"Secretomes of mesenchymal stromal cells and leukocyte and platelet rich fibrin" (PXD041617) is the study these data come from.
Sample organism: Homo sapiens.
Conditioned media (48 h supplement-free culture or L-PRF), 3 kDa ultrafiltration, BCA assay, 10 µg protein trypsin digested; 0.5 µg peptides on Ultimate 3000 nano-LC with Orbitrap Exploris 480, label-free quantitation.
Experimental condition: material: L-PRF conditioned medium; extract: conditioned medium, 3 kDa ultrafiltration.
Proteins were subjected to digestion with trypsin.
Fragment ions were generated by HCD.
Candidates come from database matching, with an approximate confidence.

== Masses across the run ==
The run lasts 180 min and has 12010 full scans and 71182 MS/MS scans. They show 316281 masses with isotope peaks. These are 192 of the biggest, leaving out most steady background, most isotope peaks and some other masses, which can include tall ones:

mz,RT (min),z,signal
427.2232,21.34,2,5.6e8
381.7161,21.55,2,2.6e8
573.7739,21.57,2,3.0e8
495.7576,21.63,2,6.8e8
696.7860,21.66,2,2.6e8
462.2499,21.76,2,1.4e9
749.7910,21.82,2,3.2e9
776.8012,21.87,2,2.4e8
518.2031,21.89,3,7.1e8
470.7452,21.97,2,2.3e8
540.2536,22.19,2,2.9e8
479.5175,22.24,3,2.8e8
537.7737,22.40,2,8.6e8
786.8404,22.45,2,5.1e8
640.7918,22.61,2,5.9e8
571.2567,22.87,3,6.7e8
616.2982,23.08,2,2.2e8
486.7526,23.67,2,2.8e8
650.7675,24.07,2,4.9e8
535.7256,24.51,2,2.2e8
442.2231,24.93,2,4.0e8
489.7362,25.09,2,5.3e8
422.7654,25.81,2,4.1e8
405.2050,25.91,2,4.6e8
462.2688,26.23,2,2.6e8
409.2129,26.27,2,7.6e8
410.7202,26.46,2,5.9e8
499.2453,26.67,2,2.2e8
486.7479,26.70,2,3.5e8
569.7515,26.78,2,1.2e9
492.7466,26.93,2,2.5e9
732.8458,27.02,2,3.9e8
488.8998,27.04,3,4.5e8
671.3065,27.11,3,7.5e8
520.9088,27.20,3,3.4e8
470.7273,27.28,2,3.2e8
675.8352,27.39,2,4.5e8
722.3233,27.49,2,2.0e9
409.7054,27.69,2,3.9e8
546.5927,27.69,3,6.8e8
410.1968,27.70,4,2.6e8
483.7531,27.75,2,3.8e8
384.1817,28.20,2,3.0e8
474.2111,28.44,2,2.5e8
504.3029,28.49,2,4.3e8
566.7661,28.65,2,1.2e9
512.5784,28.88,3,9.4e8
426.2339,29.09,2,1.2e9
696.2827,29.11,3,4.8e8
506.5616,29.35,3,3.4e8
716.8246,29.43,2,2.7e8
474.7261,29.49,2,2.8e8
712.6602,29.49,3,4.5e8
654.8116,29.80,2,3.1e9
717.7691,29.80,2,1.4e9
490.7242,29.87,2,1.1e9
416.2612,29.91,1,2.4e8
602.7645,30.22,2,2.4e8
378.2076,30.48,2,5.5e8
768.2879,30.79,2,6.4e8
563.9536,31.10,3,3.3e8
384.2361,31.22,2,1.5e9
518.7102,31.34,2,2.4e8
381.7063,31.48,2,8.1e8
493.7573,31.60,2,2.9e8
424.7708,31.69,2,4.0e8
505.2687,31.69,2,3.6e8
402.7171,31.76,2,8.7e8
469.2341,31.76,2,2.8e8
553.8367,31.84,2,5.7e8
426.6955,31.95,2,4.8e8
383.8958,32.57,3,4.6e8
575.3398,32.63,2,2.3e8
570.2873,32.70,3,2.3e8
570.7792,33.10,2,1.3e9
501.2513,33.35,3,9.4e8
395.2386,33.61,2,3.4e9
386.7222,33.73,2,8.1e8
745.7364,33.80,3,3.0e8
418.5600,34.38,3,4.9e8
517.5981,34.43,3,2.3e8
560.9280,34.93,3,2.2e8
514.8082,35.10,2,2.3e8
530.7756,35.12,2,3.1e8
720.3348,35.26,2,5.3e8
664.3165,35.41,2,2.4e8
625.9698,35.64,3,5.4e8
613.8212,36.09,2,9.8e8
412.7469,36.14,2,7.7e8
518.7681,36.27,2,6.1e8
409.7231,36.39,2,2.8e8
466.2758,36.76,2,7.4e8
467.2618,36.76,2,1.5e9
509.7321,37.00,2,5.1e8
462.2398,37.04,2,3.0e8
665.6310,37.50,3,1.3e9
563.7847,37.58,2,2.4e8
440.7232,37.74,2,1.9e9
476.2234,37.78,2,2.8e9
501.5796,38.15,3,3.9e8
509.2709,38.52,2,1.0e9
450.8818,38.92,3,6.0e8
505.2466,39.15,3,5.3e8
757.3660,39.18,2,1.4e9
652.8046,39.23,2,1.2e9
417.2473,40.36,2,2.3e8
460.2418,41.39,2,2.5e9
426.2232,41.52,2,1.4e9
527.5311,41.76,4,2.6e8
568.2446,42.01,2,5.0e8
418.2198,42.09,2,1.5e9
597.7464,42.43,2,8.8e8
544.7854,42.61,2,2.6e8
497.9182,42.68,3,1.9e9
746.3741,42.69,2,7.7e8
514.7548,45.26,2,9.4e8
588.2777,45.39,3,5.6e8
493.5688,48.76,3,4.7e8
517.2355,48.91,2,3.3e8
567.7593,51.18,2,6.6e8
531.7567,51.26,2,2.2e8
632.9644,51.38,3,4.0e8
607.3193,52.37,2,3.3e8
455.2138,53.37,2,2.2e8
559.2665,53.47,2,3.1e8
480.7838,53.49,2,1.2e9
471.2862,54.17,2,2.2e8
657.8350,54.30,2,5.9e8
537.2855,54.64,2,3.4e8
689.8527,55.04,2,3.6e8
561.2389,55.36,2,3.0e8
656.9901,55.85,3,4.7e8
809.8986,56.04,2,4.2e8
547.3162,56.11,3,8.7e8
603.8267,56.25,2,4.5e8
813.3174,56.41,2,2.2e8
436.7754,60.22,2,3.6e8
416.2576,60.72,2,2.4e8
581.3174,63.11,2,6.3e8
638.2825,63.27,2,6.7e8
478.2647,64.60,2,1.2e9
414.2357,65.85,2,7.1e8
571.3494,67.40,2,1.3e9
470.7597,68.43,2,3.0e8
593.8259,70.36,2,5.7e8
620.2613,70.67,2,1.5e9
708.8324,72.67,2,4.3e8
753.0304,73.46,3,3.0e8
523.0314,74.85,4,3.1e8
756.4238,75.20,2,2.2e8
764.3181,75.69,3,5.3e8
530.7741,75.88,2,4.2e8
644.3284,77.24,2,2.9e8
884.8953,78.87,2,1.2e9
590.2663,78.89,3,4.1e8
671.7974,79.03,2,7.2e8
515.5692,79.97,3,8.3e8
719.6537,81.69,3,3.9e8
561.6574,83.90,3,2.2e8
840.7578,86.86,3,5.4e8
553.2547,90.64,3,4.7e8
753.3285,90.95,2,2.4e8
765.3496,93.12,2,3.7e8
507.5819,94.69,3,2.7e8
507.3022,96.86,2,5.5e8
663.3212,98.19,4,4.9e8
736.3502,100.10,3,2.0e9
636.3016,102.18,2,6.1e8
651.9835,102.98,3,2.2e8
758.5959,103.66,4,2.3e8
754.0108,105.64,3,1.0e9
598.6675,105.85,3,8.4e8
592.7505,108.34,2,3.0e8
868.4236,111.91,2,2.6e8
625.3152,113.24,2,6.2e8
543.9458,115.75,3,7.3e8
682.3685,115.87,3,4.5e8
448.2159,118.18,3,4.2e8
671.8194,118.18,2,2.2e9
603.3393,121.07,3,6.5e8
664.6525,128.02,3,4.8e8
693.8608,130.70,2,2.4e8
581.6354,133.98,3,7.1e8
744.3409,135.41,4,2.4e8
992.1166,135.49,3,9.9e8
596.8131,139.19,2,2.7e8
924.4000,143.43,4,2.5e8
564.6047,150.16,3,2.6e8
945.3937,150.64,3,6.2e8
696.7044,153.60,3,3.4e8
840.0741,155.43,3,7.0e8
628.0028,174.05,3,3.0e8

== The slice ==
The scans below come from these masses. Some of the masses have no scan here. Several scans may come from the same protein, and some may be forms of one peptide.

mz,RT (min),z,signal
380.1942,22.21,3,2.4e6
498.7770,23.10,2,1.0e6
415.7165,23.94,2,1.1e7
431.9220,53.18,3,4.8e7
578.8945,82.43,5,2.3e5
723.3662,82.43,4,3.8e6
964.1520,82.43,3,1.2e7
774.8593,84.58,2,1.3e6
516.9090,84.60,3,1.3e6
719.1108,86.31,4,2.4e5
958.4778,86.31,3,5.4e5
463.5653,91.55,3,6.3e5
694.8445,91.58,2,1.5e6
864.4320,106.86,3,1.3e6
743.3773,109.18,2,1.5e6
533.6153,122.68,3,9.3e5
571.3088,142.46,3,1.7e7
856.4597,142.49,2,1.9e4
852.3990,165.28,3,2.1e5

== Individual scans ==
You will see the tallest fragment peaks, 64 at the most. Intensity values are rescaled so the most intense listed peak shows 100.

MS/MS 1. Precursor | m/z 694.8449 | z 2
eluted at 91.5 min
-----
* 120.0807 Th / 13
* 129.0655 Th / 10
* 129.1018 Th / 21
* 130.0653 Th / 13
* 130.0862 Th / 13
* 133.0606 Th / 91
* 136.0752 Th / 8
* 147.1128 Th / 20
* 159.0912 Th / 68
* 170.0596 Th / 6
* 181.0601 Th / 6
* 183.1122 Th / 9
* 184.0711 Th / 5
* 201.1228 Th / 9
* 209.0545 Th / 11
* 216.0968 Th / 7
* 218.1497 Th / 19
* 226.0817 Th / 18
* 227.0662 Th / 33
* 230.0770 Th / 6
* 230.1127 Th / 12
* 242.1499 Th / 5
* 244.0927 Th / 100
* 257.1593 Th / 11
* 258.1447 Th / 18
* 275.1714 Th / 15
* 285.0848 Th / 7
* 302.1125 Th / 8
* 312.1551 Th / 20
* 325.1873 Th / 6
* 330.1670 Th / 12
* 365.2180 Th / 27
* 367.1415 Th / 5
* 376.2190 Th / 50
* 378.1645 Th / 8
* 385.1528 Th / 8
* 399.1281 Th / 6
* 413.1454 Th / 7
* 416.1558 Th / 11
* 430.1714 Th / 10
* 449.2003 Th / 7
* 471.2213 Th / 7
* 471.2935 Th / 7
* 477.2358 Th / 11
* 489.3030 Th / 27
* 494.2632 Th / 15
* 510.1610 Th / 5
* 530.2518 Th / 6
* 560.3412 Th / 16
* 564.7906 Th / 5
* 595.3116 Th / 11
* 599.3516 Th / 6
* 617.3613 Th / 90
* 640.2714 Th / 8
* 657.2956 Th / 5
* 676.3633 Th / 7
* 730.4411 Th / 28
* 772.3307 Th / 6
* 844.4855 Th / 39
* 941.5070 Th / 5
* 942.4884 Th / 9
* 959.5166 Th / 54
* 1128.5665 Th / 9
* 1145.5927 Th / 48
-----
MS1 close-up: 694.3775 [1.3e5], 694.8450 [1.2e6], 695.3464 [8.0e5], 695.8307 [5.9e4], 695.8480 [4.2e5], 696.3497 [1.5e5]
Fragment annotation:
| m/z | ion |
|---|---|
| 147.1128 | y1 |
| 275.1714 | y2 |
| 376.2190 | y3 |
| 489.3030 | y4 |
| 560.3412 | y5 |
| 617.3613 | y6 |
| 730.4411 | y7 |
| 844.4855 | y8 |
| 959.5166 | y9 |
| 1145.5927 | y10 |
| 244.0927 | b2 |
| 430.1714 | b3 |
| 772.3307 | b6 |
| 129.1018 | y1-H2O |
| 130.0862 | y1-NH3 |
| 257.1593 | y2-H2O |
| 258.1447 | y2-NH3 |
| 471.2935 | y4-H2O |
| 599.3516 | y6-H2O |
| 941.5070 | y9-H2O |
| 942.4884 | y9-NH3 |
| 1128.5665 | y10-NH3 |
| 564.7906 | y10-NH3²⁺ |
| 226.0817 | b2-H2O |
| 227.0662 | b2-NH3 |
| 413.1454 | b3-NH3 |
| 216.0968 | a2 |
| 129.0655 | int(GA) |
| 230.0770 | int(DN) |
| 230.1127 | int(TQ) |
| 242.1499 | int(LGA) |
| 302.1125 | int(WD) |
| 416.1558 | int(WDN) |
| 159.0912 | W immonium |
Leading candidate: DQWDNLGALTQK [0.99]
From: Alpha-actinin-1 (ACTN1, P12814)

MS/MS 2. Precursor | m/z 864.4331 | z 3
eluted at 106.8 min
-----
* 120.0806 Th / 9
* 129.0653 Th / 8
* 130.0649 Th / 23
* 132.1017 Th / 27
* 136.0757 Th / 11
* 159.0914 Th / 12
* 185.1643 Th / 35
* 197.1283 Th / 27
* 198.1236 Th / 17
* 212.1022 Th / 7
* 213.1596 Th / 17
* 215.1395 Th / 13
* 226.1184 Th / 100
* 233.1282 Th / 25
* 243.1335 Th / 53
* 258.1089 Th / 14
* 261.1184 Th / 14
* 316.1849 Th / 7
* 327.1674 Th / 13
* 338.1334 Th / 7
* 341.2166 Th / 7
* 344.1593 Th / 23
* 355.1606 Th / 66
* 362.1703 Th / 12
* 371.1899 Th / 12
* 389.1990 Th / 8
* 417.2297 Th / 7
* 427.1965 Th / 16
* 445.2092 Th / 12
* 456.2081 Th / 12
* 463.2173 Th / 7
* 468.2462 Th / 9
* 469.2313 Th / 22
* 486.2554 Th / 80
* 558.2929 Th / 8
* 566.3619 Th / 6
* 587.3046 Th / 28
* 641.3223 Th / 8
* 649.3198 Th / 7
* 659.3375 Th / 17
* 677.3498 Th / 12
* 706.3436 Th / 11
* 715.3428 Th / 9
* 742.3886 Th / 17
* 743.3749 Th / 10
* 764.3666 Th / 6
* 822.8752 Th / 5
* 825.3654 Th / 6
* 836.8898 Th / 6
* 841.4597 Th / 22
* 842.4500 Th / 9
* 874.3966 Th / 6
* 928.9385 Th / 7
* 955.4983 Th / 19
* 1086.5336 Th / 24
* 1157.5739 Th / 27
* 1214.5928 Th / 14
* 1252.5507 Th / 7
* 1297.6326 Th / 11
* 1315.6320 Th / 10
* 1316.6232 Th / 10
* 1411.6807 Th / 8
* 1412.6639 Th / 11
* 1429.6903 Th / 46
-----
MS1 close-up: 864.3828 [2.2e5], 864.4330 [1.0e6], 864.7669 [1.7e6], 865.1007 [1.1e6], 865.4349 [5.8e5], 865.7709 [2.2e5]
Fragment annotation:
| m/z | ion |
|---|---|
| 132.1017 | y1 |
| 389.1990 | y3 |
| 486.2554 | y4 |
| 587.3046 | y5 |
| 213.1596 | b2 |
| 341.2166 | b3 |
| 742.3886 | b6 |
| 841.4597 | b7 |
| 955.4983 | b8 |
| 1086.5336 | b9 |
| 1157.5739 | b10 |
| 1214.5928 | b11 |
| 1315.6320 | b12 |
| 1429.6903 | b13 |
| 715.3428 | b13²⁺ |
| 243.1335 | y2-H2O |
| 371.1899 | y3-H2O |
| 468.2462 | y4-H2O |
| 469.2313 | y4-NH3 |
| 1297.6326 | b12-H2O |
| 649.3198 | b12-H2O²⁺ |
| 1411.6807 | b13-H2O |
| 1412.6639 | b13-NH3 |
| 706.3436 | b13-H2O²⁺ |
| 836.8898 | b15-NH3²⁺ |
| 185.1643 | a2 |
| 129.0653 | int(AG) |
| 197.1283 | int(TI-H2O) |
| 198.1236 | int(PQ-CO) |
| 212.1022 | int(NP) |
| 215.1395 | int(TI) |
| 226.1184 | int(PQ) |
| 258.1089 | int(QE) |
| 316.1849 | int(TTI) |
| 327.1674 | int(TPQ) |
| 344.1593 | int(PYT-H2O) |
| 355.1606 | int(PQE) |
| 362.1703 | int(PYT) |
| 456.2081 | int(TPQE) |
| 463.2173 | int(PYTT) |
| 677.3498 | int(PYTTIT) |
| 136.0757 | Y immonium |
Leading candidate: IVQTYHVNMAGTNPYTTITPQEI [0.99]
From: Alpha-actinin-1 (ACTN1, P12814)

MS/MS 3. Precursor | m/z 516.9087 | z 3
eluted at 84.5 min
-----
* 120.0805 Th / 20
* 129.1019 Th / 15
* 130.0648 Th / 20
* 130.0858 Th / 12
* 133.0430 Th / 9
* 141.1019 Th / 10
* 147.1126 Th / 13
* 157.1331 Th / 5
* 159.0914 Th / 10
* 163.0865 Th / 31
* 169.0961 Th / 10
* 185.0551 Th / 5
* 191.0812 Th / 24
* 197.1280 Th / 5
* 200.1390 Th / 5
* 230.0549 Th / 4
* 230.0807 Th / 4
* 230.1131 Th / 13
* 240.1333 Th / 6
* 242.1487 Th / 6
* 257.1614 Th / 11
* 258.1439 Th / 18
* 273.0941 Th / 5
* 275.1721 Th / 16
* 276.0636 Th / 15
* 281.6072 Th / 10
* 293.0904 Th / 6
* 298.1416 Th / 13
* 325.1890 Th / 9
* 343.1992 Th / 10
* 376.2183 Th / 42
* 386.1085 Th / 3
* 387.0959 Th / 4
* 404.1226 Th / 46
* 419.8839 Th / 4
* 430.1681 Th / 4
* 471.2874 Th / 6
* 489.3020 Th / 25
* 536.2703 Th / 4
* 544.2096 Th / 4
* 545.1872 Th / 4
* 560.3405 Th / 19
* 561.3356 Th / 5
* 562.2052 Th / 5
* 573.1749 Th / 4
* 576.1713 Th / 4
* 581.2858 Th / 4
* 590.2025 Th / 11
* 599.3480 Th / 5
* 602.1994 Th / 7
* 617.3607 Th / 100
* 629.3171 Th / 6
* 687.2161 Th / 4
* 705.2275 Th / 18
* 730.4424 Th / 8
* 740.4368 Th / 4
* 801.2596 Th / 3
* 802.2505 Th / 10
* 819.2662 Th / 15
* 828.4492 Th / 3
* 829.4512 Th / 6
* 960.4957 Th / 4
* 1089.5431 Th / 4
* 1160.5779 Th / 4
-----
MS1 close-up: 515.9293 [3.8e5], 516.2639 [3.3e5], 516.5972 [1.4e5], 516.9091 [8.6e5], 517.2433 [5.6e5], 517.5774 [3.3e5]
Relative to scan 1, the neutral mass is about 160.03 Da heavier. Shared peaks include scan 1's y1, y2, y3, y4, y5, y6 and y7. Shifted by that mass: that scan's b2 to 404.1226 (b3 here), b3 to 590.2025 (b4 here).
Fragment annotation:
| m/z | ion |
|---|---|
| 147.1126 | y1 |
| 275.1721 | y2 |
| 376.2183 | y3 |
| 489.3020 | y4 |
| 560.3405 | y5 |
| 617.3607 | y6 |
| 730.4424 | y7 |
| 276.0636 | b2 |
| 404.1226 | b3 |
| 590.2025 | b4 |
| 705.2275 | b5 |
| 819.2662 | b6 |
| 129.1019 | y1-H2O |
| 130.0858 | y1-NH3 |
| 257.1614 | y2-H2O |
| 258.1439 | y2-NH3 |
| 471.2874 | y4-H2O |
| 599.3480 | y6-H2O |
| 386.1085 | b3-H2O |
| 387.0959 | b3-NH3 |
| 573.1749 | b4-NH3 |
| 687.2161 | b5-H2O |
| 801.2596 | b6-H2O |
| 802.2505 | b6-NH3 |
| 133.0430 | a1 |
| 562.2052 | a4 |
| 230.1131 | int(TQ) |
| 242.1487 | int(LGA) |
| 325.1890 | int(LTQ-H2O) |
| 343.1992 | int(LTQ) |
| 430.1681 | int(DQW) |
| 159.0914 | W immonium |
Leading candidate: C(+57.02)DQWDNLGALTQK [0.99]
From: Alpha-actinin-1 (ACTN1, P12814)

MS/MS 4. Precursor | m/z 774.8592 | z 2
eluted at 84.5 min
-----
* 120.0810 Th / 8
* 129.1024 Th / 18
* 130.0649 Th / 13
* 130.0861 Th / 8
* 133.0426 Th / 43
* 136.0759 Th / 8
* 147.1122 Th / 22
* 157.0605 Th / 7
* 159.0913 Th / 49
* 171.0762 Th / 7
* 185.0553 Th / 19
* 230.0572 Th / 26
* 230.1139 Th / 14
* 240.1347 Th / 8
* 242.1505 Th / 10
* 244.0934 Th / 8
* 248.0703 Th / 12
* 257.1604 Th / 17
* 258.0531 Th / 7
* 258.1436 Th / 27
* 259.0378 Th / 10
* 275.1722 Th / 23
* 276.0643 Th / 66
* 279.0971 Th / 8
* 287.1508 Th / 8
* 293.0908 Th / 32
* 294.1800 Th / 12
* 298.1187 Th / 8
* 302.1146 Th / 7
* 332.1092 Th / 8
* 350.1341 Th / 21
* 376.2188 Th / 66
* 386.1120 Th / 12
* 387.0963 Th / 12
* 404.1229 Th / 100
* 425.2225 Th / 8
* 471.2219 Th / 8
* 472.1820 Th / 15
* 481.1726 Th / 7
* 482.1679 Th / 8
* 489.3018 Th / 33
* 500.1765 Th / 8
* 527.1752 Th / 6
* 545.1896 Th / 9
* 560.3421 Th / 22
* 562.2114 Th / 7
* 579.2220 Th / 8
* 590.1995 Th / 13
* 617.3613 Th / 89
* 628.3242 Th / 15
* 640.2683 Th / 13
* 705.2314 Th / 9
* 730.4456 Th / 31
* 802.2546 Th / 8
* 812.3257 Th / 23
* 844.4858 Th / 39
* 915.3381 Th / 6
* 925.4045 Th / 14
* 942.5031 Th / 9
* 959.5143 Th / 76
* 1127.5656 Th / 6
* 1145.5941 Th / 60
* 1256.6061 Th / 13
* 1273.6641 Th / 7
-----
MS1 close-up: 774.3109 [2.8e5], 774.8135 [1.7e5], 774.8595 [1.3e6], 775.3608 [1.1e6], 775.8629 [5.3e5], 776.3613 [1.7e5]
Same neutral mass as scan 3, at another charge and at about the same time. The peaks in common include scan 3's b5, y1, y2, y3, y4, y5, y6 and y7.
Fragment annotation:
| m/z | ion |
|---|---|
| 147.1122 | y1 |
| 275.1722 | y2 |
| 376.2188 | y3 |
| 489.3018 | y4 |
| 560.3421 | y5 |
| 617.3613 | y6 |
| 730.4456 | y7 |
| 844.4858 | y8 |
| 959.5143 | y9 |
| 1145.5941 | y10 |
| 1273.6641 | y11 |
| 276.0643 | b2 |
| 404.1229 | b3 |
| 590.1995 | b4 |
| 705.2314 | b5 |
| 129.1024 | y1-H2O |
| 130.0861 | y1-NH3 |
| 257.1604 | y2-H2O |
| 258.1436 | y2-NH3 |
| 628.3242 | y11-H2O²⁺ |
| 258.0531 | b2-H2O |
| 386.1120 | b3-H2O |
| 387.0963 | b3-NH3 |
| 802.2546 | b6-NH3 |
| 915.3381 | b7-NH3 |
| 133.0426 | a1 |
| 248.0703 | a2 |
| 562.2114 | a4 |
| 230.1139 | int(TQ) |
| 242.1505 | int(LGA) |
| 244.0934 | int(DQ) |
| 302.1146 | int(WD) |
| 159.0913 | W immonium |
Leading candidate: C(+57.02)DQWDNLGALTQK [0.99]
From: Alpha-actinin-1 (ACTN1, P12814)

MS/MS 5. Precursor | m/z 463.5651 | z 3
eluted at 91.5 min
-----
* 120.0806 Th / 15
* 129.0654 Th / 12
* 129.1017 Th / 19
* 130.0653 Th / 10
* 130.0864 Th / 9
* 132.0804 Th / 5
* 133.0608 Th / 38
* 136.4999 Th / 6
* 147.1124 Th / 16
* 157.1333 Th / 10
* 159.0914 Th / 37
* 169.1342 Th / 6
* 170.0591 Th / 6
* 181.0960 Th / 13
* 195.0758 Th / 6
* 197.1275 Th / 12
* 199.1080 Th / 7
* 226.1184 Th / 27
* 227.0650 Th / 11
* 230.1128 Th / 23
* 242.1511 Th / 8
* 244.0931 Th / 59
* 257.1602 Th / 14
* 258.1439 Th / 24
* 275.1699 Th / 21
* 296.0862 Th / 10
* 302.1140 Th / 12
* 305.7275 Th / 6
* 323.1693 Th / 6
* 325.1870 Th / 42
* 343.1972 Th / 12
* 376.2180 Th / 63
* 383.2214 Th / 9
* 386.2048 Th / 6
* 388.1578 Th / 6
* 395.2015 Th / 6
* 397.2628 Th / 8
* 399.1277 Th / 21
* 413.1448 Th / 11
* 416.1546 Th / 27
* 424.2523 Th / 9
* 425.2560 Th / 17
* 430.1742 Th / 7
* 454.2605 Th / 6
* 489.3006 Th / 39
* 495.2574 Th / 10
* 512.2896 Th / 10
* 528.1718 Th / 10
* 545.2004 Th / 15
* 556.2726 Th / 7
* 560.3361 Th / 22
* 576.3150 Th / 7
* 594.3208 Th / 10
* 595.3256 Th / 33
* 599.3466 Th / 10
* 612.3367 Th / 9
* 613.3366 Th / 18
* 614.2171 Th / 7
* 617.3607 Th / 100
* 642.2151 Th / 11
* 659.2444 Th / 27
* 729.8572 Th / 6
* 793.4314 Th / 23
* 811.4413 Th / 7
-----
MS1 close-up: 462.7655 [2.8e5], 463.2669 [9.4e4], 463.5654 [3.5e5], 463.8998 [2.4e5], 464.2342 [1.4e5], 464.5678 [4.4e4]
The same neutral mass as scan 1, in a different charge state and at about the same time. The peaks in common include that scan's b2, b3, y1, y2, y3, y4, y5 and y6.
Fragment annotation:
| m/z | ion |
|---|---|
| 147.1124 | y1 |
| 275.1699 | y2 |
| 376.2180 | y3 |
| 489.3006 | y4 |
| 560.3361 | y5 |
| 617.3607 | y6 |
| 244.0931 | b2 |
| 430.1742 | b3 |
| 545.2004 | b4 |
| 659.2444 | b5 |
| 129.1017 | y1-H2O |
| 130.0864 | y1-NH3 |
| 257.1602 | y2-H2O |
| 258.1439 | y2-NH3 |
| 599.3466 | y6-H2O |
| 227.0650 | b2-NH3 |
| 413.1448 | b3-NH3 |
| 528.1718 | b4-NH3 |
| 642.2151 | b5-NH3 |
| 129.0654 | int(GA) |
| 230.1128 | int(TQ) |
| 242.1511 | int(LGA) |
| 302.1140 | int(WD) |
| 325.1870 | int(LTQ-H2O) |
| 343.1972 | int(LTQ) |
| 416.1546 | int(WDN) |
| 159.0914 | W immonium |
Leading candidate: DQWDNLGALTQK [0.99]
From: Alpha-actinin-1 (ACTN1, P12814)

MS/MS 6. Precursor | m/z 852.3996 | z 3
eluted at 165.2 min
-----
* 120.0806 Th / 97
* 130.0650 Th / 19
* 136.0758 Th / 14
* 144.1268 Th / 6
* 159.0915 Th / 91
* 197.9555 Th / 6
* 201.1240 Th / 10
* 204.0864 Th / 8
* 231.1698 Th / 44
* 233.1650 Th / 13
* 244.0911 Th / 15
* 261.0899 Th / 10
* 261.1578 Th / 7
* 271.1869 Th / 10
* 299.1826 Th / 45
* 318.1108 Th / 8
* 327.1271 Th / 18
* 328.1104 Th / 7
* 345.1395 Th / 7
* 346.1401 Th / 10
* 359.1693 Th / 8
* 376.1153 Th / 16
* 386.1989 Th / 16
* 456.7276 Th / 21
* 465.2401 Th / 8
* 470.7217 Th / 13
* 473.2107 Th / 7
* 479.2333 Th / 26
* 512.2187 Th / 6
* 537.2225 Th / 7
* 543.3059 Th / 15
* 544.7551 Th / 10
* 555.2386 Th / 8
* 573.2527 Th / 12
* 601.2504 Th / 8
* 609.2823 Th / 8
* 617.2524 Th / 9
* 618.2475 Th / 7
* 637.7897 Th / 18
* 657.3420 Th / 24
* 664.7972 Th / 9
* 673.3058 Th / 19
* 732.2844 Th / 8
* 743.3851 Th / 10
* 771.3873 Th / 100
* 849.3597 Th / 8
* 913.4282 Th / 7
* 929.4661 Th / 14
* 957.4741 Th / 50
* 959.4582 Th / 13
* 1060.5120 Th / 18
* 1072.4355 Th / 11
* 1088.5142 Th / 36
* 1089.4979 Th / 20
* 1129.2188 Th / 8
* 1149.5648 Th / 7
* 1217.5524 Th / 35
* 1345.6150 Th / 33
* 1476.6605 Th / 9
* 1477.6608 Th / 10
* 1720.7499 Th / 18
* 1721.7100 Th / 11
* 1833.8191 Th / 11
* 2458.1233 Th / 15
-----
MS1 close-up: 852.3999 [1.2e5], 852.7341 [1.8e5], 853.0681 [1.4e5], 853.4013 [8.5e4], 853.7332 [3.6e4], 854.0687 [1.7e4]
Fragment annotation:
| m/z | ion |
|---|---|
| 231.1698 | y2 |
| 299.1826 | b3 |
| 543.3059 | b5 |
| 657.3420 | b6 |
| 771.3873 | b7 |
| 386.1989 | b7²⁺ |
| 957.4741 | b8 |
| 479.2333 | b8²⁺ |
| 1088.5142 | b9 |
| 544.7551 | b9²⁺ |
| 1217.5524 | b10 |
| 609.2823 | b10²⁺ |
| 637.7897 | b11²⁺ |
| 1345.6150 | b12 |
| 673.3058 | b12²⁺ |
| 1476.6605 | b13 |
| 1720.7499 | b15 |
| 1833.8191 | b16 |
| 470.7217 | b8-NH3²⁺ |
| 664.7972 | b12-NH3²⁺ |
| 271.1869 | a3 |
| 1060.5120 | a9 |
| 233.1650 | int(FI-CO) |
| 244.0911 | int(QD) |
| 261.0899 | int(ME) |
| 261.1578 | int(FI) |
| 318.1108 | int(MEG) |
| 345.1395 | int(QDT) |
| 359.1693 | int(PFN) |
| 376.1153 | int(MED) |
| 120.0806 | F immonium |
| 159.0915 | W immonium |
| 1477.6608 | b13+i |
Leading candidate: RAAPFNNWMEGAMEDLQDTFIV [0.90]
From: Alpha-actinin-1 (ACTN1, P12814)

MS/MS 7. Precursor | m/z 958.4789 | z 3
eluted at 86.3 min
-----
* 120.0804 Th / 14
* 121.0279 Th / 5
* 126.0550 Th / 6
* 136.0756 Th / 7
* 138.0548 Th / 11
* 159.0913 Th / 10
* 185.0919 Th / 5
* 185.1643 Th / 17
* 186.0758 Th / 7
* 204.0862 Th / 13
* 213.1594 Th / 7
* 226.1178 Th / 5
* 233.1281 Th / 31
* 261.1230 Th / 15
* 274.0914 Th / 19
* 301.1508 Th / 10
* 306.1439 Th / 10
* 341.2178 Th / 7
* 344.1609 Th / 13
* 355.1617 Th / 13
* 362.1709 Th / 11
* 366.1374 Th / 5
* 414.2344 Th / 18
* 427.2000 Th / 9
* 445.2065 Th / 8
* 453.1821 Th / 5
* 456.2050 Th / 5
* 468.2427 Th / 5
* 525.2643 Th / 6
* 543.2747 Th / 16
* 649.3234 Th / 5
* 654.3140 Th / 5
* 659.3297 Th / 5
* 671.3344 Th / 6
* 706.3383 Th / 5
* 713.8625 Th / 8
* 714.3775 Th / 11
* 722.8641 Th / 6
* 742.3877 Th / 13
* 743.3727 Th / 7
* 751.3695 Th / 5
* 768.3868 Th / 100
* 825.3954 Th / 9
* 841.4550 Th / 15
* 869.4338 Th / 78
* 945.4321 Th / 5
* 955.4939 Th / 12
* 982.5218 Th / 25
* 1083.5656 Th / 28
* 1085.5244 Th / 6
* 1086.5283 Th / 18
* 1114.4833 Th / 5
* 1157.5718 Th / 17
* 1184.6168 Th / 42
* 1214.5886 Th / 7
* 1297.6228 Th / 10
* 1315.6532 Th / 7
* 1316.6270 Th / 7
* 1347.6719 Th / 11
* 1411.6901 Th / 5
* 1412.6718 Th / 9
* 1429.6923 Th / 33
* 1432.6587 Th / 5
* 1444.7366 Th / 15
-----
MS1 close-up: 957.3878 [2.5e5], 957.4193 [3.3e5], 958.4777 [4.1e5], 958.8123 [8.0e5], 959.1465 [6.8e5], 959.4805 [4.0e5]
Relative to scan 2, the neutral mass is about 282.14 Da heavier. Shared peaks include scan 2's b6, b7, b8, b9, b10, b11, b12 and b13. Moved by the same mass: that scan's y1 to 414.2344 (y4 here), y3 to 671.3344 (y6 here), y4 to 768.3868 (y7 here), y5 to 869.4338 (y8 here).
Fragment annotation:
| m/z | ion |
|---|---|
| 301.1508 | y3 |
| 414.2344 | y4 |
| 543.2747 | y5 |
| 671.3344 | y6 |
| 768.3868 | y7 |
| 869.4338 | y8 |
| 982.5218 | y9 |
| 1083.5656 | y10 |
| 1184.6168 | y11 |
| 1347.6719 | y12 |
| 1444.7366 | y13 |
| 722.8641 | y13²⁺ |
| 213.1594 | b2 |
| 341.2178 | b3 |
| 742.3877 | b6 |
| 841.4550 | b7 |
| 955.4939 | b8 |
| 1086.5283 | b9 |
| 1157.5718 | b10 |
| 1214.5886 | b11 |
| 1315.6532 | b12 |
| 1429.6923 | b13 |
| 525.2643 | y5-H2O |
| 654.3140 | y6-NH3 |
| 751.3695 | y7-NH3 |
| 713.8625 | y13-H2O²⁺ |
| 1297.6228 | b12-H2O |
| 649.3234 | b12-H2O²⁺ |
| 1411.6901 | b13-H2O |
| 1412.6718 | b13-NH3 |
| 706.3383 | b13-H2O²⁺ |
| 185.1643 | a2 |
| 226.1178 | int(PQ) |
| 233.1281 | int(PY-CO) |
| 261.1230 | int(PY) |
| 344.1609 | int(PYT-H2O) |
| 355.1617 | int(PQE) |
| 362.1709 | int(PYT) |
| 456.2050 | int(TPQE) |
| 468.2427 | int(PQEI) |
| 136.0756 | Y immonium |
Leading candidate: IVQTYHVNMAGTNPYTTITPQEIN(-17.03)GK [0.70]
From: Alpha-actinin-1 (ACTN1, P12814), if the peptide is right

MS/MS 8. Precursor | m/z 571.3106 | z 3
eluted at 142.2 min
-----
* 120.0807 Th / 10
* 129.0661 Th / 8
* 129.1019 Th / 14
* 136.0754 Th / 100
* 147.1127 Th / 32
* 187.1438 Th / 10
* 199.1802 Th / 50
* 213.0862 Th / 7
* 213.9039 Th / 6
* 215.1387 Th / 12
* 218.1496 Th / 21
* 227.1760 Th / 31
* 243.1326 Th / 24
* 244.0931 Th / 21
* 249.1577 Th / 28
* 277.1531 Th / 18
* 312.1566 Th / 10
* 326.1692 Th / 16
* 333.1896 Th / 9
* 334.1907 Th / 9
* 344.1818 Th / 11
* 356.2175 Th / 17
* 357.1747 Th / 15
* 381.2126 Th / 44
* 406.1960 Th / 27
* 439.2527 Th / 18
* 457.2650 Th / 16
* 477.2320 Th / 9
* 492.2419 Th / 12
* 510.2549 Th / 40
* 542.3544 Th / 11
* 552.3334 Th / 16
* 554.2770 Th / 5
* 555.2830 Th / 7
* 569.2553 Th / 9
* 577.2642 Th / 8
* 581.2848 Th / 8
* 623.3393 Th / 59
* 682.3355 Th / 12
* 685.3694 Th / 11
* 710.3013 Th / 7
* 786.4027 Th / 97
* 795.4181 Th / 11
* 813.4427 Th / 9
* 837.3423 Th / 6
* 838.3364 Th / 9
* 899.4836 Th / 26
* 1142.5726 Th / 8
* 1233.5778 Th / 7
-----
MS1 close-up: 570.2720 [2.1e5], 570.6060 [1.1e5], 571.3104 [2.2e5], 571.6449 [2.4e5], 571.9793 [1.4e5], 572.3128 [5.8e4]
Fragment annotation:
| m/z | ion |
|---|---|
| 147.1127 | y1 |
| 218.1496 | y2 |
| 381.2126 | y3 |
| 510.2549 | y4 |
| 623.3393 | y5 |
| 786.4027 | y6 |
| 899.4836 | y7 |
| 1142.5726 | y9 |
| 227.1760 | b2 |
| 356.2175 | b3 |
| 457.2650 | b4 |
| 685.3694 | b6 |
| 129.1019 | y1-H2O |
| 492.2419 | y4-H2O |
| 439.2527 | b4-H2O |
| 552.3334 | b5-H2O |
| 795.4181 | b7-H2O |
| 199.1802 | a2 |
| 187.1438 | int(TI-CO) |
| 215.1387 | int(TI) |
| 243.1326 | int(LE) |
| 244.0931 | int(DQ) |
| 249.1577 | int(LY-CO) |
| 277.1531 | int(LY) |
| 326.1692 | int(LET-H2O) |
| 344.1818 | int(LET) |
| 357.1747 | int(IDQ) |
| 406.1960 | int(YLE) |
| 477.2320 | int(LEYA) |
| 136.0754 | Y immonium |
Leading candidate: LLETIDQLYLEYAK [0.99]
From: Alpha-actinin-1 (ACTN1, P12814)

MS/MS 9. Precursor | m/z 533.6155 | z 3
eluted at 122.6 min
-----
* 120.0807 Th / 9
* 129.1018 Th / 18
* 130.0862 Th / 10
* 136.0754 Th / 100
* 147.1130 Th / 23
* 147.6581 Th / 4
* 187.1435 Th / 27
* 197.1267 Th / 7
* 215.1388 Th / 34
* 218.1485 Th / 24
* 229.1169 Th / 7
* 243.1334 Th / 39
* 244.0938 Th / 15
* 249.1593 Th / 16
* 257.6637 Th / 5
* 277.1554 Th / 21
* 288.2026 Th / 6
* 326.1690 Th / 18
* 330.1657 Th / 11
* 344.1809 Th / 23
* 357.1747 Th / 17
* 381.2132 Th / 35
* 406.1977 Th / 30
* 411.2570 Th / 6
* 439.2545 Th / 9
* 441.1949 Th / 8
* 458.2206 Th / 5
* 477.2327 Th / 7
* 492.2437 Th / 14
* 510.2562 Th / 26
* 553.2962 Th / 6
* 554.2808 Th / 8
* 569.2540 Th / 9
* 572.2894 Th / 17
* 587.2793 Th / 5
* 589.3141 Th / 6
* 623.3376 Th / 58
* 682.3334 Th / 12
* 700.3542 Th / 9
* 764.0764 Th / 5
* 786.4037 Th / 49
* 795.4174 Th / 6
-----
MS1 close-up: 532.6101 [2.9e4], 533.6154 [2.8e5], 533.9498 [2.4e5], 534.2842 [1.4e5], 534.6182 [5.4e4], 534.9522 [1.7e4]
Compared with scan 8, this peptide measures about 113.09 Da lighter. Recurring here: that scan's y1, y2, y3, y4, y5 and y6. Moved by the same mass: that scan's b3 to 243.1334 (b2 here), b4 to 344.1809 (b3 here), b6 to 572.2894 (b5 here).
Fragment annotation:
| m/z | ion |
|---|---|
| 147.1130 | y1 |
| 218.1485 | y2 |
| 381.2132 | y3 |
| 510.2562 | y4 |
| 623.3376 | y5 |
| 786.4037 | y6 |
| 243.1334 | b2 |
| 344.1809 | b3 |
| 572.2894 | b5 |
| 700.3542 | b6 |
| 129.1018 | y1-H2O |
| 130.0862 | y1-NH3 |
| 492.2437 | y4-H2O |
| 326.1690 | b3-H2O |
| 439.2545 | b4-H2O |
| 554.2808 | b5-H2O |
| 682.3334 | b6-H2O |
| 795.4174 | b7-H2O |
| 215.1388 | a2 |
| 229.1169 | int(ID) |
| 244.0938 | int(DQ) |
| 249.1593 | int(LY-CO) |
| 277.1554 | int(LY) |
| 330.1657 | int(TID) |
| 357.1747 | int(IDQ) |
| 406.1977 | int(YLE) |
| 458.2206 | int(TIDQ) |
| 477.2327 | int(LEYA) |
| 136.0754 | Y immonium |
Leading candidate: LETIDQLYLEYAK [0.99]
From: Alpha-actinin-1 (ACTN1, P12814)

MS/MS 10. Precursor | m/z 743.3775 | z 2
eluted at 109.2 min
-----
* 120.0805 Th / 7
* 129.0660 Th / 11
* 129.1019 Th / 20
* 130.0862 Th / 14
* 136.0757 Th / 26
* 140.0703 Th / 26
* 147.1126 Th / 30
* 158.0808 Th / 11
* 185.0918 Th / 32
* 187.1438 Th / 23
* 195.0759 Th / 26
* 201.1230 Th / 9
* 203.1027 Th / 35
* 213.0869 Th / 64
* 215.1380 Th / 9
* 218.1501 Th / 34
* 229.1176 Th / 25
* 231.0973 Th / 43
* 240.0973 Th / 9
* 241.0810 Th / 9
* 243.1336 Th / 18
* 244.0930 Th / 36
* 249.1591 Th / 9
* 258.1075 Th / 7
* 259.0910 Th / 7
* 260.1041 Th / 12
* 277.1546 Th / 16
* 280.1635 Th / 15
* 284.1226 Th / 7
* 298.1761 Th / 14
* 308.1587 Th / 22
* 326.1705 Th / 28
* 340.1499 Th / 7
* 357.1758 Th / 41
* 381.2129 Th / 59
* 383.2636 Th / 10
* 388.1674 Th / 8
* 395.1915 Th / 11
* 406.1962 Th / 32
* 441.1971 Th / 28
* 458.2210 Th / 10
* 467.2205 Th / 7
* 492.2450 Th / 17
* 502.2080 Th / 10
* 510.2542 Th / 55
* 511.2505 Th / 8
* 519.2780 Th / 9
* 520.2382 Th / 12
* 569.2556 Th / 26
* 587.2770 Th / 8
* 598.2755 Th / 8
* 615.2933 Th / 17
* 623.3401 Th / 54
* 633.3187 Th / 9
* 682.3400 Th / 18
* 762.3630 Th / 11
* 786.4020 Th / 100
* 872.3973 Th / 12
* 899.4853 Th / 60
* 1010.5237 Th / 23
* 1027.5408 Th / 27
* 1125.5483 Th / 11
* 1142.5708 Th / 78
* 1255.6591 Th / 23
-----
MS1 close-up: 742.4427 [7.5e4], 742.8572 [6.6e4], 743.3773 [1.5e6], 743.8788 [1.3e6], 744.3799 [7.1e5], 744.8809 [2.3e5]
Relative to scan 9, this peptide measures about 113.08 Da lighter. The peaks in common include that scan's y1, y2, y3, y4, y5 and y6. Shifted by that mass: that scan's b3 to 231.0973 (b2 here).
Fragment annotation:
| m/z | ion |
|---|---|
| 147.1126 | y1 |
| 218.1501 | y2 |
| 381.2129 | y3 |
| 510.2542 | y4 |
| 623.3401 | y5 |
| 786.4020 | y6 |
| 899.4853 | y7 |
| 1027.5408 | y8 |
| 1142.5708 | y9 |
| 1255.6591 | y10 |
| 231.0973 | b2 |
| 129.1019 | y1-H2O |
| 130.0862 | y1-NH3 |
| 201.1230 | y2-NH3 |
| 492.2450 | y4-H2O |
| 1010.5237 | y8-NH3 |
| 1125.5483 | y9-NH3 |
| 213.0869 | b2-H2O |
| 326.1705 | b3-H2O |
| 441.1971 | b4-H2O |
| 569.2556 | b5-H2O |
| 682.3400 | b6-H2O |
| 203.1027 | a2 |
| 187.1438 | int(TI-CO) |
| 215.1380 | int(TI) |
| 229.1176 | int(ID) |
| 243.1336 | int(LE) |
| 244.0930 | int(DQ) |
| 249.1591 | int(LY-CO) |
| 277.1546 | int(LY) |
| 357.1758 | int(IDQ) |
| 406.1962 | int(YLE) |
| 458.2210 | int(TIDQ) |
| 519.2780 | int(LYLE) |
| 520.2382 | int(DQLY) |
| 136.0757 | Y immonium |
Leading candidate: ETIDQLYLEYAK [0.99]
From: Alpha-actinin-1 (ACTN1, P12814)

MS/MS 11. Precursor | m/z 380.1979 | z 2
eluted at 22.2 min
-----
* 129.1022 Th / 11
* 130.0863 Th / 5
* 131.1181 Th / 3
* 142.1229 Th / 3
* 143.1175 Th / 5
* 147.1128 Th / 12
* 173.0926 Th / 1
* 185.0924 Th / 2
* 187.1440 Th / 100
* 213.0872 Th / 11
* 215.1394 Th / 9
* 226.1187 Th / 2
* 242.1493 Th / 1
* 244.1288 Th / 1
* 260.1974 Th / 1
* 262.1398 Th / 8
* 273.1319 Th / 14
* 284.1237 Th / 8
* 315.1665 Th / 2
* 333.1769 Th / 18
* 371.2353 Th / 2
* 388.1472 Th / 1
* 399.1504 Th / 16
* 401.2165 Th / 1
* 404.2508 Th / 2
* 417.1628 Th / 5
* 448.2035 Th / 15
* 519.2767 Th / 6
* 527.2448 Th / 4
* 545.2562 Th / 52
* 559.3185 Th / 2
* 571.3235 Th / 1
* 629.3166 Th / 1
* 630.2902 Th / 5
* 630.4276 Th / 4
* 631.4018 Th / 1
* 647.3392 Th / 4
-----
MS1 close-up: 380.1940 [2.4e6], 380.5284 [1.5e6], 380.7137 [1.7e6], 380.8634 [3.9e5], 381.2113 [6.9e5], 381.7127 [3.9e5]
Fragment annotation:
| m/z | ion |
|---|---|
| 147.1128 | y1 |
| 262.1398 | y2 |
| 333.1769 | y3 |
| 448.2035 | y4 |
| 545.2562 | y5 |
| 273.1319 | y5²⁺ |
| 215.1394 | b2 |
| 129.1022 | y1-H2O |
| 130.0863 | y1-NH3 |
| 244.1288 | y2-H2O |
| 315.1665 | y3-H2O |
| 527.2448 | y5-H2O |
| 187.1440 | a2 |
| 185.0924 | int(PD-CO) |
| 213.0872 | int(PD) |
| 284.1237 | int(PDA) |
| 399.1504 | int(PDAD) |
Leading candidate: TLPDADK [0.99]
From: Alpha-actinin-1 (ACTN1, P12814)

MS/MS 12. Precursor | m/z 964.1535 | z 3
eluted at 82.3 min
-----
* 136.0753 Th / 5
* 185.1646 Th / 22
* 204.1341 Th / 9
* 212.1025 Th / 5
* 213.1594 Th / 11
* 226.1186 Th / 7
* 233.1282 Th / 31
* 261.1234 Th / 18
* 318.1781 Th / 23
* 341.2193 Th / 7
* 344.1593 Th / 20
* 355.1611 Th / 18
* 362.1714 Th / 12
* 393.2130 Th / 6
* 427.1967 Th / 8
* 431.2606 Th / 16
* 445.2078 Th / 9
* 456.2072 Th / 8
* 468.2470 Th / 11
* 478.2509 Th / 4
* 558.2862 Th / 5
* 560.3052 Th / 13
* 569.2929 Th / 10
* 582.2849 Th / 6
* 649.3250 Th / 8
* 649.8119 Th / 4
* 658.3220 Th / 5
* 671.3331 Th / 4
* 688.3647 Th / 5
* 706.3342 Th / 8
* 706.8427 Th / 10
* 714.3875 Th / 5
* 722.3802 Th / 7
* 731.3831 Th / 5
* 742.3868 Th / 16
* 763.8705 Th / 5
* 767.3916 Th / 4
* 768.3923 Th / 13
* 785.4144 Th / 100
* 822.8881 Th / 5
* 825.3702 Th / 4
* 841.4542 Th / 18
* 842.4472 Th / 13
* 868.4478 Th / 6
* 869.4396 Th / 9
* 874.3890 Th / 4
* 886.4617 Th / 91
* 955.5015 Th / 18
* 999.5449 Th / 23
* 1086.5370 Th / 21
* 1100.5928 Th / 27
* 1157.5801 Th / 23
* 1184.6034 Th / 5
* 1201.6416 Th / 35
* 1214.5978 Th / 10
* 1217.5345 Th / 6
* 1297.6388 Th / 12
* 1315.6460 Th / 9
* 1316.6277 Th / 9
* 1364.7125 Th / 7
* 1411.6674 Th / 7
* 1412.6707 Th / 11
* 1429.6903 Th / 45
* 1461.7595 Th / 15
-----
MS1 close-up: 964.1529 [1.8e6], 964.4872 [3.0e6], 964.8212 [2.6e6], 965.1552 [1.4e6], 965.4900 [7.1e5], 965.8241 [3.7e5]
Compared with scan 2, the neutral mass is about 299.16 Da heavier. The peaks in common include that scan's b6, b7, b8, b9, b10, b11, b12 and b13. Shifted by that mass: that scan's y1 to 431.2606 (y4 here), y3 to 688.3647 (y6 here), y4 to 785.4144 (y7 here), y5 to 886.4617 (y8 here).
Fragment annotation:
| m/z | ion |
|---|---|
| 204.1341 | y2 |
| 318.1781 | y3 |
| 431.2606 | y4 |
| 560.3052 | y5 |
| 688.3647 | y6 |
| 785.4144 | y7 |
| 393.2130 | y7²⁺ |
| 886.4617 | y8 |
| 999.5449 | y9 |
| 1100.5928 | y10 |
| 1201.6416 | y11 |
| 1364.7125 | y12 |
| 1461.7595 | y13 |
| 731.3831 | y13²⁺ |
| 213.1594 | b2 |
| 341.2193 | b3 |
| 742.3868 | b6 |
| 841.4542 | b7 |
| 955.5015 | b8 |
| 478.2509 | b8²⁺ |
| 1086.5370 | b9 |
| 1157.5801 | b10 |
| 1214.5978 | b11 |
| 1315.6460 | b12 |
| 658.3220 | b12²⁺ |
| 1429.6903 | b13 |
| 763.8705 | b14²⁺ |
| 671.3331 | y6-NH3 |
| 768.3923 | y7-NH3 |
| 868.4478 | y8-H2O |
| 869.4396 | y8-NH3 |
| 1184.6034 | y11-NH3 |
| 722.3802 | y13-H2O²⁺ |
| 1297.6388 | b12-H2O |
| 649.3250 | b12-H2O²⁺ |
| 649.8119 | b12-NH3²⁺ |
| 1411.6674 | b13-H2O |
| 1412.6707 | b13-NH3 |
| 185.1646 | a2 |
| 212.1025 | int(NP) |
| 226.1186 | int(PQ) |
| 233.1282 | int(PY-CO) |
| 261.1234 | int(PY) |
| 344.1593 | int(PYT-H2O) |
| 355.1611 | int(PQE) |
| 362.1714 | int(PYT) |
| 456.2072 | int(TPQE) |
| 468.2470 | int(PQEI) |
| 582.2849 | int(PQEIN) |
| 136.0753 | Y immonium |
Leading candidate: IVQTYHVNMAGTNPYTTITPQEINGK [0.99]
From: Alpha-actinin-1 (ACTN1, P12814)

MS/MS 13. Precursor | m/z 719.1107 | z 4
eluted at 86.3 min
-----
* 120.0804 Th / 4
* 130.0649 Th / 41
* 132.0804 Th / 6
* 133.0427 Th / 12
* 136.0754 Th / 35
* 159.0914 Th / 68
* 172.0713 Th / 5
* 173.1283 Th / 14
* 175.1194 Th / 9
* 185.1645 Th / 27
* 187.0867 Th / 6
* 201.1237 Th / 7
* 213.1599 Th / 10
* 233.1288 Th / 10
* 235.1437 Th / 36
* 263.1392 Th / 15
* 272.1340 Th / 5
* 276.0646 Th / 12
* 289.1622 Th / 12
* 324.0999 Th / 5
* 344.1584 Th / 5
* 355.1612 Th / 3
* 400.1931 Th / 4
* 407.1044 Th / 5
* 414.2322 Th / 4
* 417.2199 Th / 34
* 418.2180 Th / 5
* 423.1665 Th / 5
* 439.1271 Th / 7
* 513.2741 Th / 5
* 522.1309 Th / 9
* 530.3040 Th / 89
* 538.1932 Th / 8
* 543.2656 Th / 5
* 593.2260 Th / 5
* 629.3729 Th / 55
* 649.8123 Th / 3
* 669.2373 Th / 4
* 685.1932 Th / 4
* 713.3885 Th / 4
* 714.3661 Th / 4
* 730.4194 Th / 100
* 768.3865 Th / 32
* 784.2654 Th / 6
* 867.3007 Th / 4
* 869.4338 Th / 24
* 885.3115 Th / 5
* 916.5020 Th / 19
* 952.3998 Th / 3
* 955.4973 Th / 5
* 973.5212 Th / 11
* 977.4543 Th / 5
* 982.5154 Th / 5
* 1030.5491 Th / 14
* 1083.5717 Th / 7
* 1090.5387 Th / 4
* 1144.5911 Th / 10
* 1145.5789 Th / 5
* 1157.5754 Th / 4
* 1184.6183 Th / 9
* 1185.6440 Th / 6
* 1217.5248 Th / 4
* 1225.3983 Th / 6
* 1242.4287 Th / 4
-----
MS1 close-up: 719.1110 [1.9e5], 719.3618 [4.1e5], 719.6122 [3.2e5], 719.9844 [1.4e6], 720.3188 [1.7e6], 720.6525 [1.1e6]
Fragment annotation:
| m/z | ion |
|---|---|
| 414.2322 | y4 |
| 768.3865 | y7 |
| 869.4338 | y8 |
| 982.5154 | y9 |
| 1083.5717 | y10 |
| 1184.6183 | y11 |
| 213.1599 | b2 |
| 955.4973 | b8 |
| 1157.5754 | b10 |
| 263.1392 | y5-H2O²⁺ |
| 714.3661 | y13-NH3²⁺ |
| 649.8123 | b12-NH3²⁺ |
| 185.1645 | a2 |
| 344.1584 | int(AGTN) |
| 355.1612 | int(PQE) |
| 136.0754 | Y immonium |
Leading candidate: IVQTYHVNMAGTNPYTTITPQEIN(-17.03)GK [0.35]
From: Alpha-actinin-1 (ACTN1, P12814), if the peptide is right

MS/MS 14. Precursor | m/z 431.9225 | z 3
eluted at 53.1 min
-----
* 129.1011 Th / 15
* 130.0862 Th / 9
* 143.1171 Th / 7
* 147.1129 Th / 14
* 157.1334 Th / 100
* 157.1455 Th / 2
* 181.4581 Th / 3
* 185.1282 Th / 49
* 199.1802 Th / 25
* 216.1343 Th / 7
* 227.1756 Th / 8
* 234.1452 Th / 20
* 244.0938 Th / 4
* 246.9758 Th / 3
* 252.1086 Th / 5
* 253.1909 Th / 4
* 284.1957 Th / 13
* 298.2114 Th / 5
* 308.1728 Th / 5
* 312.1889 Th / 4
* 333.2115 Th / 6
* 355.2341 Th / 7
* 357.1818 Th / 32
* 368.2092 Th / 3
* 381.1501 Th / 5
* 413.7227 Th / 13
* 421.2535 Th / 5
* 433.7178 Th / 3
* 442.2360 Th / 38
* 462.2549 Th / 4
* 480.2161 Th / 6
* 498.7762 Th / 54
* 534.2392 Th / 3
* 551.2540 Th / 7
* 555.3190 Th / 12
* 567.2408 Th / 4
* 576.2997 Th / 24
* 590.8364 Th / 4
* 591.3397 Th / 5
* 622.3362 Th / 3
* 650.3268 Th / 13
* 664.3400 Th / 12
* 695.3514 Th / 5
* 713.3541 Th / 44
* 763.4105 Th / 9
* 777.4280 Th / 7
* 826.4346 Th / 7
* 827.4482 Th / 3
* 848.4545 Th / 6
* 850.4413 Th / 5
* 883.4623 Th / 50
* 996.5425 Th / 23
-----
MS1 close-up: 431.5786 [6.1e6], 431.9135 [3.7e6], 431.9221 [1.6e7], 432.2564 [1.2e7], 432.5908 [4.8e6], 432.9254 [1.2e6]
Fragment annotation:
| m/z | ion |
|---|---|
| 147.1129 | y1 |
| 234.1452 | y2 |
| 333.2115 | y3 |
| 462.2549 | y4 |
| 576.2997 | y5 |
| 713.3541 | y6 |
| 357.1818 | y6²⁺ |
| 826.4346 | y7 |
| 413.7227 | y7²⁺ |
| 883.4623 | y8 |
| 442.2360 | y8²⁺ |
| 996.5425 | y9 |
| 498.7762 | y9²⁺ |
| 555.3190 | y10²⁺ |
| 590.8364 | y11²⁺ |
| 185.1282 | b2 |
| 298.2114 | b3 |
| 129.1011 | y1-H2O |
| 130.0862 | y1-NH3 |
| 216.1343 | y2-H2O |
| 695.3514 | y6-H2O |
| 433.7178 | y8-NH3²⁺ |
| 157.1334 | a2 |
| 199.1802 | int(IL-CO) |
| 227.1756 | int(IL) |
| 244.0938 | int(NE) |
| 252.1086 | int(HN) |
| 284.1957 | int(ILG) |
| 308.1728 | int(GIH) |
| 355.2341 | int(AILG) |
| 381.1501 | int(HNE) |
| 421.2535 | int(LGIH) |
| 480.2161 | int(HNEV) |
| 591.3397 | y11²⁺+i |
Leading candidate: LAILGIHNEVSK [0.99]
From: Alpha-actinin-1 (ACTN1, P12814)

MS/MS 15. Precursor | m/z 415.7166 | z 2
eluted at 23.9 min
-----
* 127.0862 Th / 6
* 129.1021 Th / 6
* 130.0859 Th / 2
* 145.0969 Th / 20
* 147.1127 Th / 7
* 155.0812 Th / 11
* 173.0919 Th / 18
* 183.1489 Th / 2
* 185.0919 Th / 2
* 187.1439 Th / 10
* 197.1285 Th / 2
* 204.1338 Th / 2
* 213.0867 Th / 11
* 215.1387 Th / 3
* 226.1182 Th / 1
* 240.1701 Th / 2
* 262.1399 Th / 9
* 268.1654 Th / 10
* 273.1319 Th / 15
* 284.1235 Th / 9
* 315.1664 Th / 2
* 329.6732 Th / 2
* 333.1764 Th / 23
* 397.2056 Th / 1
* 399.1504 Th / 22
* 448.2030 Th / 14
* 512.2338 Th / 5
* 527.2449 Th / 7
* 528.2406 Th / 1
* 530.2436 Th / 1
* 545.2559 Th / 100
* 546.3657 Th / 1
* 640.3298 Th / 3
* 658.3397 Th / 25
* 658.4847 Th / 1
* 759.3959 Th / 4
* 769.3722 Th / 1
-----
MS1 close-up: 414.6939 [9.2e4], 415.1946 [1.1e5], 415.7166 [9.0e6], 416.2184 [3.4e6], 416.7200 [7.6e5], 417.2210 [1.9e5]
Relative to scan 11, this peptide measures about 71.04 Da heavier. Recurring here: that scan's y1, y2, y3, y4, y5 and y5²⁺.
Fragment annotation:
| m/z | ion |
|---|---|
| 147.1127 | y1 |
| 262.1399 | y2 |
| 333.1764 | y3 |
| 448.2030 | y4 |
| 545.2559 | y5 |
| 273.1319 | y5²⁺ |
| 658.3397 | y6 |
| 329.6732 | y6²⁺ |
| 173.0919 | b2 |
| 129.1021 | y1-H2O |
| 130.0859 | y1-NH3 |
| 315.1664 | y3-H2O |
| 527.2449 | y5-H2O |
| 640.3298 | y6-H2O |
| 155.0812 | b2-H2O |
| 268.1654 | b3-H2O |
| 145.0969 | a2 |
| 185.0919 | int(PD-CO) |
| 187.1439 | int(TL-CO) |
| 197.1285 | int(TL-H2O) |
| 213.0867 | int(PD) |
| 215.1387 | int(TL) |
| 284.1235 | int(PDA) |
| 397.2056 | int(LPDA) |
| 399.1504 | int(PDAD) |
Leading candidate: ATLPDADK [0.99]
From: Alpha-actinin-1 (ACTN1, P12814)

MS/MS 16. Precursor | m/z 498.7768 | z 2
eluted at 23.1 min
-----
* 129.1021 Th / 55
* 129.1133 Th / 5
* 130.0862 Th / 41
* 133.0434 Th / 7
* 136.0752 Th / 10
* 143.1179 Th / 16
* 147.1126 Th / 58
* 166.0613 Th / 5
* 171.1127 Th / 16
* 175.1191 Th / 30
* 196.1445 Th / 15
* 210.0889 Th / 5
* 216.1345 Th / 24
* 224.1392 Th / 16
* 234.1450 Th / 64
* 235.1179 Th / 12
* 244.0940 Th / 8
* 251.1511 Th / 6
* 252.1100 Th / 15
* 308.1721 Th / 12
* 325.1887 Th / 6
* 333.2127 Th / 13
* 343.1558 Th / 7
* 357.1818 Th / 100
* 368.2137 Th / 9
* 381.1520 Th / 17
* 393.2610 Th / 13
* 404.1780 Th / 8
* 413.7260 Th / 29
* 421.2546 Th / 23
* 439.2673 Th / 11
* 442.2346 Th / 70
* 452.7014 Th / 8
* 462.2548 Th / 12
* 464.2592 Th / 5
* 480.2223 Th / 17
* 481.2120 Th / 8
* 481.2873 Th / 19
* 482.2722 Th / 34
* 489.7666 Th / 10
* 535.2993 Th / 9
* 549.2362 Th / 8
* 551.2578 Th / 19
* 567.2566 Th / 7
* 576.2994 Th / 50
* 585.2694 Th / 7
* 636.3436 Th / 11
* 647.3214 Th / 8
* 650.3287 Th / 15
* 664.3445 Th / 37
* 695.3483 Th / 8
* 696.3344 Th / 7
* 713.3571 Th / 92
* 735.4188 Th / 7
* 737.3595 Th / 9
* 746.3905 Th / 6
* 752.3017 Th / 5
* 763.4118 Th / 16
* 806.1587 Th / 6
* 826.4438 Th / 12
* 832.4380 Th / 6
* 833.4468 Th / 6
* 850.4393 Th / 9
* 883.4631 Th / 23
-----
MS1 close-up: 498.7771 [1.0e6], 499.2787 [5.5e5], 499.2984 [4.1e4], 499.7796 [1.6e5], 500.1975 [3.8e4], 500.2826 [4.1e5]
Against scan 14, this peptide measures about 297.21 Da lighter. The peaks in common include that scan's y4, y5, y6, y6²⁺, y7, y7²⁺, y8 and y8²⁺.
Fragment annotation:
| m/z | ion |
|---|---|
| 147.1126 | y1 |
| 234.1450 | y2 |
| 333.2127 | y3 |
| 462.2548 | y4 |
| 576.2994 | y5 |
| 713.3571 | y6 |
| 357.1818 | y6²⁺ |
| 826.4438 | y7 |
| 413.7260 | y7²⁺ |
| 883.4631 | y8 |
| 442.2346 | y8²⁺ |
| 171.1127 | b2 |
| 421.2546 | b4 |
| 535.2993 | b5 |
| 664.3445 | b6 |
| 763.4118 | b7 |
| 850.4393 | b8 |
| 129.1021 | y1-H2O |
| 130.0862 | y1-NH3 |
| 216.1345 | y2-H2O |
| 695.3483 | y6-H2O |
| 696.3344 | y6-NH3 |
| 647.3214 | b6-NH3 |
| 746.3905 | b7-NH3 |
| 832.4380 | b8-H2O |
| 143.1179 | a2 |
| 393.2610 | a4 |
| 636.3436 | a6 |
| 735.4188 | a7 |
| 489.7666 | prec-H2O²⁺ |
| 244.0940 | int(NE) |
| 251.1511 | int(IH) |
| 252.1100 | int(HN) |
| 308.1721 | int(GIH) |
| 381.1520 | int(HNE) |
| 480.2223 | int(HNEV) |
Leading candidate: LGIHNEVSK [0.99]
From: Alpha-actinin-1 (ACTN1, P12814)

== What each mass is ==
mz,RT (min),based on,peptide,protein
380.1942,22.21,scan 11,TLPDADK,ACTN1
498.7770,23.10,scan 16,LGIHNEVSK,ACTN1
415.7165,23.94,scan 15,ATLPDADK,ACTN1
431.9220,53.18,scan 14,LAILGIHNEVSK,ACTN1
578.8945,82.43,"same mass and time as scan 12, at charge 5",IVQTYHVNMAGTNPYTTITPQEINGK,ACTN1
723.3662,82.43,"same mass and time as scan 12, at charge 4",IVQTYHVNMAGTNPYTTITPQEINGK,ACTN1
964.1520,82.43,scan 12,IVQTYHVNMAGTNPYTTITPQEINGK,ACTN1
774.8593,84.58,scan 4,C(+57.02)DQWDNLGALTQK,ACTN1
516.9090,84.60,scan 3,C(+57.02)DQWDNLGALTQK,ACTN1
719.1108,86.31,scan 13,IVQTYHVNMAGTNPYTTITPQEIN(-17.03)GK (only a guess),"ACTN1, if the peptide is right"
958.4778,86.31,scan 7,IVQTYHVNMAGTNPYTTITPQEIN(-17.03)GK (uncertain),"ACTN1, if the peptide is right"
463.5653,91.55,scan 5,DQWDNLGALTQK,ACTN1
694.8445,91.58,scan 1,DQWDNLGALTQK,ACTN1
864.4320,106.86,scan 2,IVQTYHVNMAGTNPYTTITPQEI,ACTN1
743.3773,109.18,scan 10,ETIDQLYLEYAK,ACTN1
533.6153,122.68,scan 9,LETIDQLYLEYAK,ACTN1
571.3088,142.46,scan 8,LLETIDQLYLEYAK,ACTN1
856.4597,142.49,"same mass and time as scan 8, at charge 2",LLETIDQLYLEYAK,ACTN1
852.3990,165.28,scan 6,RAAPFNNWMEGAMEDLQDTFIV,ACTN1

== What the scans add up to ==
- Scans 1, 2, 3, 4, 5, 6, 8, 9, 10, 11, 12, 14, 15 and 16: 12 peptides of Alpha-actinin-1 (ACTN1, P12814). These scans cover residues 480-492, 503-538, 556-563 and 566-603 of its 892 residues. Scans 7 and 13 may belong here too.